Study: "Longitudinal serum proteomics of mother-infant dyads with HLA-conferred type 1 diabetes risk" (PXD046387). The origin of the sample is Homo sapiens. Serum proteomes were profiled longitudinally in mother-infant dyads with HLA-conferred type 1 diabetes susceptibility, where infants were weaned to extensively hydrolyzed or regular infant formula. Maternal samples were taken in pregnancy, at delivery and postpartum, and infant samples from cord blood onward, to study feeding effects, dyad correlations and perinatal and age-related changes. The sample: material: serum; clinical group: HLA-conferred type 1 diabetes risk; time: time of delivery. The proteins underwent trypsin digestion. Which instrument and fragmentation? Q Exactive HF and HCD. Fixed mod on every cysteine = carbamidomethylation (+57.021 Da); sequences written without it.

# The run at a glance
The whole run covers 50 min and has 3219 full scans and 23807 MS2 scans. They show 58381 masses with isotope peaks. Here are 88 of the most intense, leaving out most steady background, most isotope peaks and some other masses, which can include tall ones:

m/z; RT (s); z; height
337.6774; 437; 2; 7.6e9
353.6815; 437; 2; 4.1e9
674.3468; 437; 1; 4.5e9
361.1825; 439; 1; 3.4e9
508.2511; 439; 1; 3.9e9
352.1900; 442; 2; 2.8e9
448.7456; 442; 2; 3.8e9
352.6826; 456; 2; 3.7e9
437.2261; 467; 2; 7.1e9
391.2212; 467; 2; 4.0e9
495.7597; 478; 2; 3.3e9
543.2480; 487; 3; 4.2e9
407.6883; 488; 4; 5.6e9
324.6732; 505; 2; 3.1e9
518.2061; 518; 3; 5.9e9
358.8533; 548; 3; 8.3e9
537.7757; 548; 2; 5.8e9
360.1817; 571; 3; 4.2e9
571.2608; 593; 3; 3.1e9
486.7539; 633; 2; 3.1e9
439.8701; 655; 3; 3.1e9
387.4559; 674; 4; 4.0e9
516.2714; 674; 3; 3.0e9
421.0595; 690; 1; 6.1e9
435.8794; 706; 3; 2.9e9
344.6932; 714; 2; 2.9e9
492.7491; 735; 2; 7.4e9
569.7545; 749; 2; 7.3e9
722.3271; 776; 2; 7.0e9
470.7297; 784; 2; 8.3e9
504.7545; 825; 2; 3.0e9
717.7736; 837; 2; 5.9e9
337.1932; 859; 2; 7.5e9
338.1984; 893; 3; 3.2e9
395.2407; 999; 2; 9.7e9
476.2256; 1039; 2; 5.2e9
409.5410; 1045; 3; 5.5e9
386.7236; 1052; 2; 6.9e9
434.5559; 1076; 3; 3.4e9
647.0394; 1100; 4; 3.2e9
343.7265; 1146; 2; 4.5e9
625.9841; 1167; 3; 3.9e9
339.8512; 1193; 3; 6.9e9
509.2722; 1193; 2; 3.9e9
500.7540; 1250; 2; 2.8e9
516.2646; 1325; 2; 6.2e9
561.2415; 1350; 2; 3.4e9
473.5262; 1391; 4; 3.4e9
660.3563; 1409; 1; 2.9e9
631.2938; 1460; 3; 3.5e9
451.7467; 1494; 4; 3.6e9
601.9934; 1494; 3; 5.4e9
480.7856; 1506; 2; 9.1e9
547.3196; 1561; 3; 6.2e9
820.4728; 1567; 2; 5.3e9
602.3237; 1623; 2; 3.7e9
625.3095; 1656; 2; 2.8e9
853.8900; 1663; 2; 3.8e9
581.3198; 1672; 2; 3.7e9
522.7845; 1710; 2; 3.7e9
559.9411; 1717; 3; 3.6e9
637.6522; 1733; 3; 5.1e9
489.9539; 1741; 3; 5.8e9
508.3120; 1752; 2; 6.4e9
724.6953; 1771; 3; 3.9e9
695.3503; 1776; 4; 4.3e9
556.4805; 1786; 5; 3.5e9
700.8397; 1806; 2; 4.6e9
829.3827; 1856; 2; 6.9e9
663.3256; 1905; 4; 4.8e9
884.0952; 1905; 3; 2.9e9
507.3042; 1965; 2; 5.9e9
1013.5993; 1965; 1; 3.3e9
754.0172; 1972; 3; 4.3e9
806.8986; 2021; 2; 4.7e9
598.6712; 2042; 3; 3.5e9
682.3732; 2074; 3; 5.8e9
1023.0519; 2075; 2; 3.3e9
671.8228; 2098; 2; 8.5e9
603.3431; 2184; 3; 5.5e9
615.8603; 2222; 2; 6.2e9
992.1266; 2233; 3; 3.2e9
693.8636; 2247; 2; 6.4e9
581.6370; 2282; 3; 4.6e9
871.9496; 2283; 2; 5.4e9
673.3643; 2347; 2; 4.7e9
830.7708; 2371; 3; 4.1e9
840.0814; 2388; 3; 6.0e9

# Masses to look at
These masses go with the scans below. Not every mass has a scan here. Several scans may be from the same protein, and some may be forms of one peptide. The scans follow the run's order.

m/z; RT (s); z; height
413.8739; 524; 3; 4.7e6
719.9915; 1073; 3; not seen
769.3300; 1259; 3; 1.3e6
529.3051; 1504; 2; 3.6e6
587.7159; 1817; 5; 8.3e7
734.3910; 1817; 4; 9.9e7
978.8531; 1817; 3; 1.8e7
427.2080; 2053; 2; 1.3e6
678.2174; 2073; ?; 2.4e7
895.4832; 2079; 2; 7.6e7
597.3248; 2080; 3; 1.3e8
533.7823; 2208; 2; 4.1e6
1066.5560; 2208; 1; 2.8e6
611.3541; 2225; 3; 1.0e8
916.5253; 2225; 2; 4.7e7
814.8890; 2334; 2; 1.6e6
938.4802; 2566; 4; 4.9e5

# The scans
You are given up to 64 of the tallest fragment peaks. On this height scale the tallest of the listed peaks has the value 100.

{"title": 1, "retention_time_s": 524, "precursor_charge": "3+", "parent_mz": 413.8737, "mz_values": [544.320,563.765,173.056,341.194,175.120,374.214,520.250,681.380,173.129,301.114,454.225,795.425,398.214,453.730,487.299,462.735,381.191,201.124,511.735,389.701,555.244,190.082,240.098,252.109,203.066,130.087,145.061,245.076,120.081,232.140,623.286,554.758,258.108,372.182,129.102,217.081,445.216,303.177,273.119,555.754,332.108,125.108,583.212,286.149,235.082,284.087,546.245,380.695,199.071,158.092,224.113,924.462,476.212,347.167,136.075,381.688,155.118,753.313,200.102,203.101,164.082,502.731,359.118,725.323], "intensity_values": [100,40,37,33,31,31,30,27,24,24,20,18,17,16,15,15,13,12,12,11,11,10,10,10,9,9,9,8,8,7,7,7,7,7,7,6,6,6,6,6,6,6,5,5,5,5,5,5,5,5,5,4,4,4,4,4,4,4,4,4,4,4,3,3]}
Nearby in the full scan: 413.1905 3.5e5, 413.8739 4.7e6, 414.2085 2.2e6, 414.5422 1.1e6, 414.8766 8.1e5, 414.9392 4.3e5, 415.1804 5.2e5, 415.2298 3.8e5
Match: LSN[Deamidated]ENHGIAQR
Estimated confidence: very strong
Could also be: n/a
Protein: Inter-alpha-trypsin inhibitor heavy chain H2 (ITIH2, P19823)
Fragment assignments:
158.09 y1-NH3
173.13 a2
175.12 y1
200.10 internal AQ
201.12 b2
203.07 internal SN[Deamidated]
217.08 internal N[Deamidated]E-CO
224.11 internal NH-CO
245.08 internal N[Deamidated]E
252.11 internal NH
286.15 y2-NH3
303.18 y2
332.11 internal SN[Deamidated]E
341.19 y6++
347.17 y9+++
359.12 internal N[Deamidated]EN
374.21 y3
389.70 y7-NH3++
398.21 y7++
453.73 y8-H2O++
454.23 y8-NH3++
462.74 y8++
487.30 y4
511.74 y9-NH3++
520.25 y9++
544.32 y5
554.76 y10-H2O++
563.77 y10++
681.38 y6
725.32 a7
753.31 b7
795.43 y7
924.46 y8

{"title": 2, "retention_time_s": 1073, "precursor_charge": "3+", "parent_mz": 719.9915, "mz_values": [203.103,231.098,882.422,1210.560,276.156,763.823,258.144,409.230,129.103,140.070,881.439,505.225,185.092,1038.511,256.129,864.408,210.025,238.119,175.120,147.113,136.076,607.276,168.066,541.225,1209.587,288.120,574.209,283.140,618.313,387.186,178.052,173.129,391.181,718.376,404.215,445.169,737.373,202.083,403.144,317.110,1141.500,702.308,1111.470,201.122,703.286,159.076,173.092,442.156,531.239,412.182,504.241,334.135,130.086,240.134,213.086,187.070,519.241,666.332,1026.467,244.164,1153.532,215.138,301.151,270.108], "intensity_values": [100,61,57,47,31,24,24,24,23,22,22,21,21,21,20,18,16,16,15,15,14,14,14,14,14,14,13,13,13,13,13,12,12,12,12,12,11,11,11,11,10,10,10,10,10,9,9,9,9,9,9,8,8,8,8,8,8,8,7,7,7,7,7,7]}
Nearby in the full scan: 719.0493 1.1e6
Match: ATTVTGTPCQDW[Dioxidation]AAQEPHR
Estimated confidence: weak
Could also be: n/a
Protein: Plasminogen (PLG, P00747), if the peptide is right
Fragment assignments:
173.09 b2
175.12 y1
256.13 b3-H2O
409.23 y3
505.23 y8-NH3++
666.33 y5
737.37 y6
763.82 y12++
1026.47 y8
1141.50 y9

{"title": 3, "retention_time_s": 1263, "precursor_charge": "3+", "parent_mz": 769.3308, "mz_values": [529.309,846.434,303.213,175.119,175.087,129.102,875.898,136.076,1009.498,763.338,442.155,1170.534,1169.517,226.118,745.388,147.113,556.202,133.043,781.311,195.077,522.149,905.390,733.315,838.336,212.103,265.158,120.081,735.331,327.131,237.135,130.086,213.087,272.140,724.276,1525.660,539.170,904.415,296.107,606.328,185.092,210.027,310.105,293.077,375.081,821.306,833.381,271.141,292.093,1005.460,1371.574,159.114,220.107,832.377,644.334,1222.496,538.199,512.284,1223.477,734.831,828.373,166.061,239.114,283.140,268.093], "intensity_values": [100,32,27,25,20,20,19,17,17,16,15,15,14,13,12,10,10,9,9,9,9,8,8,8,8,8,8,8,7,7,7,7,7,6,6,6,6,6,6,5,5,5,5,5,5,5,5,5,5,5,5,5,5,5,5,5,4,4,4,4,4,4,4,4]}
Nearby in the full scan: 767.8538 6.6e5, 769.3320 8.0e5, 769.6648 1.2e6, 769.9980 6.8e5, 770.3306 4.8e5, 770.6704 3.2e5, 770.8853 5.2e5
Match: NPDNDPQGPW[Oxidation]CYTTDPEKR
Estimated confidence: moderate
Could also be: NPDNDPQGP[Oxidation]WCYTTDPEKR [very weak]
The doubt is over which residue is modified.
Protein: Plasminogen (PLG, P00747), if the peptide is right
Fragment assignments (first sequence):
133.04 Imm-C(cam)
136.08 Imm-Y
175.12 y1
185.09 internal PD-CO
195.08 b2-NH3
212.10 b2
213.09 internal PD
226.12 internal PQ
265.16 y4++
283.14 internal PQG
303.21 y2
310.11 b3-NH3
327.13 b3
442.16 internal PDND
512.28 y4-NH3
529.31 y4
538.20 b5-H2O
539.17 b5-NH3
556.20 b5
644.33 y5
724.28 internal PW[Oxidation]CYT
734.83 y11++
735.33 y11++ 13C
745.39 y6
763.34 y12++
781.31 b7
821.31 b8-NH3
838.34 b8
846.43 y7
875.90 y14++
1009.50 y8
1169.52 y9
1525.66 y12

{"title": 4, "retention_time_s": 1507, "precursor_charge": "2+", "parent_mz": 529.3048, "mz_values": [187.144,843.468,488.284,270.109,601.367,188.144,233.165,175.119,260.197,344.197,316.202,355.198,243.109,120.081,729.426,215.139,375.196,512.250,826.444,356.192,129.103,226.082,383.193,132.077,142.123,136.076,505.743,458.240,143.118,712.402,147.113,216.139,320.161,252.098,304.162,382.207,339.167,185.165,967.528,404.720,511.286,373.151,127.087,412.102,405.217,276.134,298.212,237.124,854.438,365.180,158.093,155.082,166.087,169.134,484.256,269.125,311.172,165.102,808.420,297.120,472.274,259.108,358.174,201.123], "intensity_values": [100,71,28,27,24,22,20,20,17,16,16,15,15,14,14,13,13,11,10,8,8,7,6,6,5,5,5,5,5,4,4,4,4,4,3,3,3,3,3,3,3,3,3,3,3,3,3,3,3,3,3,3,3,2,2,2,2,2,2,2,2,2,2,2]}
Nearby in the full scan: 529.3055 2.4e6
Match: TINQLLAER
Estimated confidence: very strong
Could also be: n/a
Protein: Inter-alpha-trypsin inhibitor heavy chain H2 (ITIH2, P19823)
Fragment assignments:
158.09 y1-NH3
175.12 y1
187.14 a2
215.14 b2
243.11 internal NQ
298.21 internal LLA
304.16 y2
311.17 b3-H2O
356.19 internal INQ
358.17 y3-NH3
375.20 y3
488.28 y4
601.37 y5
712.40 y6-NH3
729.43 y6
826.44 y7-NH3
843.47 y7

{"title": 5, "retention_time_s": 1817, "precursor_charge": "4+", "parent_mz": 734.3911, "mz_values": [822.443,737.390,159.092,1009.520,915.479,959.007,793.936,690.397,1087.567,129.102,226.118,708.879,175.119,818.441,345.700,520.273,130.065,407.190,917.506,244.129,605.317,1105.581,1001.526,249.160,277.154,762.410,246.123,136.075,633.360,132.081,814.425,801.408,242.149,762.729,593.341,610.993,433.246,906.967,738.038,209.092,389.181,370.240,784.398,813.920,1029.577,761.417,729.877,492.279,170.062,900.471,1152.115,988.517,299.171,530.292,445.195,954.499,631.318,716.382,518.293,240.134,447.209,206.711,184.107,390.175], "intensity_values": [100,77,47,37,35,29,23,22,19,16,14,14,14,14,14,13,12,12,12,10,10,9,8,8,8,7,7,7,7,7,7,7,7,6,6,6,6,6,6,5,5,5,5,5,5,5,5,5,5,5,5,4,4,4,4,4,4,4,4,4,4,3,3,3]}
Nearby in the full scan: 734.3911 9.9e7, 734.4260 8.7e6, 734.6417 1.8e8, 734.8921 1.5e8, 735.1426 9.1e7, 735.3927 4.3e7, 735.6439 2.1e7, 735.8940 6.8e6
Match: DKYILQGVTSWGLGCARPNKPGVYVR
Estimated confidence: very strong
Could also be: n/a
Protein: Plasminogen (PLG, P00747)
Fragment assignments:
136.08 Imm-Y
159.09 Imm-W
175.12 y1
226.12 b2-H2O
242.15 internal LQ
244.13 b2
249.16 internal YI-CO
277.15 internal YI
299.17 internal LQG
345.70 y6++
389.18 b3-H2O
407.19 b3
445.20 internal GCAR
492.28 a4
518.29 internal YILQ
520.27 b4
593.34 y5
633.36 b5
690.40 y6
708.88 y12++
737.39 y13++
761.42 b6
793.94 y14++
801.41 b7-NH3
813.92 y15-NH3++
814.43 y15-NH3++ 13C
818.44 b7
822.44 y15++
900.47 b8-NH3
906.97 y16-NH3++
915.48 y16++
917.51 b8
959.01 y17++
1001.53 b9-NH3
1009.52 y18++
1029.58 y9
1087.57 y20++
1105.58 b10

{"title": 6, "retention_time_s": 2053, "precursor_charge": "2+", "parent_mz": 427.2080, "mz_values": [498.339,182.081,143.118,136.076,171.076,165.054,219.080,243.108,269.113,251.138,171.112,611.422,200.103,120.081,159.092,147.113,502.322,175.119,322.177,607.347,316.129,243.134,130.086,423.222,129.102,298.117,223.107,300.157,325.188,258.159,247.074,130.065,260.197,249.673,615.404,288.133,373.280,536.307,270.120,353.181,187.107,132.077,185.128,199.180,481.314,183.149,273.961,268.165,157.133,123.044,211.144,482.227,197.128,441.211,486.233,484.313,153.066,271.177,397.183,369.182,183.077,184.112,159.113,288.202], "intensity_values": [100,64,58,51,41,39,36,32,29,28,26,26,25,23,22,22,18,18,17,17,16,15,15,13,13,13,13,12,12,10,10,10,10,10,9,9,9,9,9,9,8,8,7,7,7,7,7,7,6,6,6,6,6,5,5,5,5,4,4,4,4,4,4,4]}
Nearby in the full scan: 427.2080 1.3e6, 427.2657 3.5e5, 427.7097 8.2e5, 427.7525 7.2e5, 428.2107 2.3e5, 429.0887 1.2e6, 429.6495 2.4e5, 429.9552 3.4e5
Match: GLEWVSY
Estimated confidence: strong
Could also be: n/a
Protein: Immunoglobulin heavy variable 3-11 (IGHV3-11, P01762) (or a close relative)
Fragment assignments:
136.08 Imm-Y
143.12 a2
159.09 Imm-W
171.11 b2
182.08 y1
269.11 y2
300.16 b3
486.23 b4

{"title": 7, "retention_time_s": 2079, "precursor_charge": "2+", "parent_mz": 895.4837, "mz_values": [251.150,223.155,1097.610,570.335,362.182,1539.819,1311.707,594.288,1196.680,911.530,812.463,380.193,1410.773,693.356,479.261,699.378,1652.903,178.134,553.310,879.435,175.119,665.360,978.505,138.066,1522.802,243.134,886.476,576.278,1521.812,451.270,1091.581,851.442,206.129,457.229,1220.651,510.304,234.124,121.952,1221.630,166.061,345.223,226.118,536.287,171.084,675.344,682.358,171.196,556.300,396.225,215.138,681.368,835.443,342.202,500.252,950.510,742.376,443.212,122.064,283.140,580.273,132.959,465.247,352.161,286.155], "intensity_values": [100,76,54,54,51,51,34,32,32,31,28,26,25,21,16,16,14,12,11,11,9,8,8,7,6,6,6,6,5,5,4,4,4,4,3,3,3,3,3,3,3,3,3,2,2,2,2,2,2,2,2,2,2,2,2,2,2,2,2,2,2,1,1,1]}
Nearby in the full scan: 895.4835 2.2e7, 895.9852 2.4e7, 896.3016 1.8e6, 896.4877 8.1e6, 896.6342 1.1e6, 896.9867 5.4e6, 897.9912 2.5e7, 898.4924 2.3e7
Match: HLEVDVWVIEPQGLR
Estimated confidence: very strong
Could also be: n/a
Protein: Inter-alpha-trypsin inhibitor heavy chain H2 (ITIH2, P19823)
Fragment assignments:
175.12 y1
215.14 internal LE-CO
223.16 a2
226.12 internal PQ
243.13 internal LE
251.15 b2
283.14 internal PQG
286.16 internal VW
342.20 internal LEV
345.22 y3
362.18 b3-H2O
380.19 b3
396.23 internal PQGL
443.21 internal EVDV
457.23 internal LEVD
479.26 b4
500.25 internal VDVW
553.31 y5-NH3
570.34 y5
576.28 b5-H2O
594.29 b5
665.36 a6
675.34 b6-H2O
681.37 y6-H2O
682.36 y6-NH3
693.36 b6
699.38 y6
812.46 y7
851.44 a7
879.44 b7
886.48 precursor-H2O++
911.53 y8
950.51 a8
978.51 b8
1091.58 b9
1097.61 y9
1196.68 y10
1311.71 y11
1410.77 y12
1521.81 y13-H2O
1522.80 y13-NH3
1539.82 y13
1652.90 y14

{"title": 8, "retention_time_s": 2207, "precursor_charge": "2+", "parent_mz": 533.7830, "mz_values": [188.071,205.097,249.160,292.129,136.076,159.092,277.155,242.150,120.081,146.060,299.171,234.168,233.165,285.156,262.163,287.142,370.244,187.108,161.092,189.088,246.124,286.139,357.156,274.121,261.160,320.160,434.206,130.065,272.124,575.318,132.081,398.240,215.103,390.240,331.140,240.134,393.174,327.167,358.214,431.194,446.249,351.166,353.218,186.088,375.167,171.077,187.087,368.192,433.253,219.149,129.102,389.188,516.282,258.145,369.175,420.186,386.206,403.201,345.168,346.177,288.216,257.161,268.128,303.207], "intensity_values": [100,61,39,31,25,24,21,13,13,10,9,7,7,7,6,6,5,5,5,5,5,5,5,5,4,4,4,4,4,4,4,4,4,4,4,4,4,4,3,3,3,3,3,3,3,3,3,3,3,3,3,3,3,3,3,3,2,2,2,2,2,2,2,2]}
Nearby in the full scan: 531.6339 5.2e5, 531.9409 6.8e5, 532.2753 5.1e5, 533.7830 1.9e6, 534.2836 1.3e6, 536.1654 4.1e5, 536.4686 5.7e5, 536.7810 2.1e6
Match: YILQGVTSW
Estimated confidence: very strong
Could also be: n/a
Protein: Plasminogen (PLG, P00747) (or a close relative)
Fragment assignments:
136.08 Imm-Y
159.09 Imm-W
161.09 internal TS-CO
171.08 internal TS-H2O
186.09 internal QG
187.09 y1-H2O
189.09 internal TS
205.10 y1
240.13 internal GVT-H2O
242.15 internal LQ
249.16 a2
258.15 internal GVT
274.12 y2-H2O
277.16 b2
285.16 internal QGV
292.13 y2
299.17 internal LQG
375.17 y3-H2O
386.21 internal QGVT
390.24 b3
393.17 y3
398.24 internal LQGV
575.32 b5

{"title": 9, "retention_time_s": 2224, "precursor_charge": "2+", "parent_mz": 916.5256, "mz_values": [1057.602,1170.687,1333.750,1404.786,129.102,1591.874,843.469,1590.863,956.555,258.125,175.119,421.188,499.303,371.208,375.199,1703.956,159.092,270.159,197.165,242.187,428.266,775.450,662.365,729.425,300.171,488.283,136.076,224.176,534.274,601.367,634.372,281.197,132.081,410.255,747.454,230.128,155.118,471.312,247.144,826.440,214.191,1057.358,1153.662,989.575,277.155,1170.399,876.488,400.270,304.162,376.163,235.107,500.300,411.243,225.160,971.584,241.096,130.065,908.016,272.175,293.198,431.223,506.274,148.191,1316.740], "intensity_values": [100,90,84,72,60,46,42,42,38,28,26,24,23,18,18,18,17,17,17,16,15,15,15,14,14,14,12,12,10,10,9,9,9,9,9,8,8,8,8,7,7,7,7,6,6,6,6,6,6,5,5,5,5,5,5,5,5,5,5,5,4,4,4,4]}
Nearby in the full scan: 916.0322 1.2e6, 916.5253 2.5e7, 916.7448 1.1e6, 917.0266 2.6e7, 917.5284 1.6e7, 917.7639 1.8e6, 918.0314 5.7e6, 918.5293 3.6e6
Against scan 4, this peptide measures about 774.44 Da heavier. The peaks in common include scan 4's y1, y2, y3, y4, y5, y6 and y7. Shifted by that mass: that scan's b2 to 989.58 (b8 here).
Match: KLWAYLTINQLLAER
Estimated confidence: very strong
Could also be: n/a
Protein: Inter-alpha-trypsin inhibitor heavy chain H2 (ITIH2, P19823)
Fragment assignments:
136.08 Imm-Y
159.09 Imm-W
175.12 y1
214.19 a2
224.18 b2-H2O
225.16 b2-NH3
230.13 internal WA-CO
235.11 internal AY
242.19 b2
258.13 internal WA
272.18 internal LW-CO
277.16 internal YL
300.17 internal LW
304.16 y2
371.21 internal LWA
375.20 y3
400.27 a3
410.26 b3-H2O
411.24 b3-NH3
421.19 internal WAY
428.27 b3
471.31 a4
488.28 y4
499.30 b4
534.27 internal LWAY
601.37 y5
634.37 a5
662.37 b5
729.43 y6
747.45 a6
775.45 b6
826.44 y7-NH3
843.47 y7
908.02 precursor-NH3++
956.56 y8
989.58 b8
1057.60 y9
1153.66 y10-NH3
1170.69 y10
1333.75 y11
1404.79 y12
1590.86 y13
1591.87 y13 13C
1703.96 y14

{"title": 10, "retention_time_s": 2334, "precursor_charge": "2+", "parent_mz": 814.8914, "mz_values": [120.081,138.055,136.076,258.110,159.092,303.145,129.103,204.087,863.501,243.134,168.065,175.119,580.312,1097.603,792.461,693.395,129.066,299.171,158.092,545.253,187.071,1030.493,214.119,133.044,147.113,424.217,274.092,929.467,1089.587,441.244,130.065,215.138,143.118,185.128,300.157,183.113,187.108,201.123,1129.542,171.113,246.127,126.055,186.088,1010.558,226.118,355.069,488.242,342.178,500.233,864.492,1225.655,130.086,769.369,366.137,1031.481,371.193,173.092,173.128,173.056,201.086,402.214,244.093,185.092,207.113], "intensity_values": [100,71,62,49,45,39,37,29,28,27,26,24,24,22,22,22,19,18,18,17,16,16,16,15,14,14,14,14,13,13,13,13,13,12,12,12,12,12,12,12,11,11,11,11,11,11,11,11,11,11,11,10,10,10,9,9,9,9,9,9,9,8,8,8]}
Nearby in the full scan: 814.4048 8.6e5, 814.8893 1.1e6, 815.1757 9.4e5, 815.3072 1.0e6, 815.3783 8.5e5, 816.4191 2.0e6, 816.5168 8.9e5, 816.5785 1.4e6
Match: AGELEVFNGYFVHF
Estimated confidence: very strong
Could also be: n/a
Protein: Inter-alpha-trypsin inhibitor heavy chain H2 (ITIH2, P19823)
Fragment assignments:
120.08 Imm-F
129.07 b2
136.08 Imm-Y
258.11 b3
300.16 internal GEL
303.15 y2
371.19 b4
402.21 y3
500.23 b5
769.37 y6
1030.49 y8
1129.54 y9

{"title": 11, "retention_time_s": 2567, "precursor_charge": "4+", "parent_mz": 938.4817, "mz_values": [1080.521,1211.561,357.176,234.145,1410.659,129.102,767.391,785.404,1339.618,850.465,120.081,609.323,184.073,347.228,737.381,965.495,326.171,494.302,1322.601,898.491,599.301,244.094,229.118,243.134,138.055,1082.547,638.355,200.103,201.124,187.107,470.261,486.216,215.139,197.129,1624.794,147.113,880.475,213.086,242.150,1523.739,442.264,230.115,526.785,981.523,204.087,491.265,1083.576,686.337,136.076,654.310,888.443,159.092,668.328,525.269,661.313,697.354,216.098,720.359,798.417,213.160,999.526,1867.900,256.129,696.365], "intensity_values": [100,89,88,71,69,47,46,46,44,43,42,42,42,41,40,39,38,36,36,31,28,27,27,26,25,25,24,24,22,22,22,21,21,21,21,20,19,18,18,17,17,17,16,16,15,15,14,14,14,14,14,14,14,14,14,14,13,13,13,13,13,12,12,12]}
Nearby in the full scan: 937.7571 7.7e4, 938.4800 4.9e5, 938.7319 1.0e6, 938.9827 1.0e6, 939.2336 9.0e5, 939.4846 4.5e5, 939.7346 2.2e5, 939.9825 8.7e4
Match: LDQIESVITATSANTQLVLETLAQMDDLQDFLSK
Estimated confidence: very strong
Could also be: n/a
Protein: Inter-alpha-trypsin inhibitor heavy chain H2 (ITIH2, P19823)
Fragment assignments:
120.08 Imm-F
129.10 y1-H2O
147.11 y1
187.11 internal SV
197.13 internal IT-H2O
200.10 internal AQ
201.12 a2
213.16 internal VI
215.14 internal IT
216.10 internal NT
229.12 b2
230.12 internal TQ
234.15 y2
242.15 internal QI
243.13 internal IE
244.09 internal DQ
347.23 y3
357.18 b3
442.26 a4
470.26 b4
486.22 internal DQIE
494.30 y4
599.30 b5
609.32 y5
661.31 y11-H2O++
668.33 b6-H2O
686.34 b6
720.36 y6-NH3
737.38 y6
767.39 b7-H2O
785.40 b7
850.47 y7
880.48 b8-H2O
898.49 b8
965.50 y8
981.52 b9-H2O
999.53 b9
1080.52 y9
1211.56 y10
1322.60 y11-NH3
1339.62 y11
1410.66 y12
1523.74 y13
1624.79 y14

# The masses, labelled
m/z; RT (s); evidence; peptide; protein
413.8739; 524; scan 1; LSN[Deamidated]ENHGIAQR; ITIH2
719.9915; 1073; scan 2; ATTVTGTPCQDW[Dioxidation]AAQEPHR (only a guess); PLG, if the peptide is right
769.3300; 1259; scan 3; NPDNDPQGPW[Oxidation]CYTTDPEKR (uncertain); PLG, if the peptide is right
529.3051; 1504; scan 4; TINQLLAER; ITIH2
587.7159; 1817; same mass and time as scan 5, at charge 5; DKYILQGVTSWGLGCARPNKPGVYVR; PLG
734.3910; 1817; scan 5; DKYILQGVTSWGLGCARPNKPGVYVR; PLG
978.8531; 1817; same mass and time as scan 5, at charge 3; DKYILQGVTSWGLGCARPNKPGVYVR; PLG
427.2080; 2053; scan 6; GLEWVSY; IGHV3-11 (or a close relative)
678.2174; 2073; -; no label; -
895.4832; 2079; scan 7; HLEVDVWVIEPQGLR; ITIH2
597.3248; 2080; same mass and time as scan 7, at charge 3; HLEVDVWVIEPQGLR; ITIH2
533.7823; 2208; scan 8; YILQGVTSW; PLG (or a close relative)
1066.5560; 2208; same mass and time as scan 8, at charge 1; YILQGVTSW; PLG (or a close relative)
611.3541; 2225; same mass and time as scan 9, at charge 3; KLWAYLTINQLLAER; ITIH2
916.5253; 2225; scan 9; KLWAYLTINQLLAER; ITIH2
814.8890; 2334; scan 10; AGELEVFNGYFVHF; ITIH2
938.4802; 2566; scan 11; LDQIESVITATSANTQLVLETLAQMDDLQDFLSK; ITIH2

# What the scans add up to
- Scans 1, 4, 7, 9, 10 and 11: 6 peptides of Inter-alpha-trypsin inhibitor heavy chain H2 (ITIH2, P19823). These scans cover residues 208-222, 285-298, 465-475, 538-571 and 582-596 of its 946 residues.
- Scans 5 and 8: 2 peptides of Plasminogen (PLG, P00747). These scans cover residues 770-795 of its 810 residues. 1 of the peptides could also come from a close relative. Scans 2 and 3 may belong here too.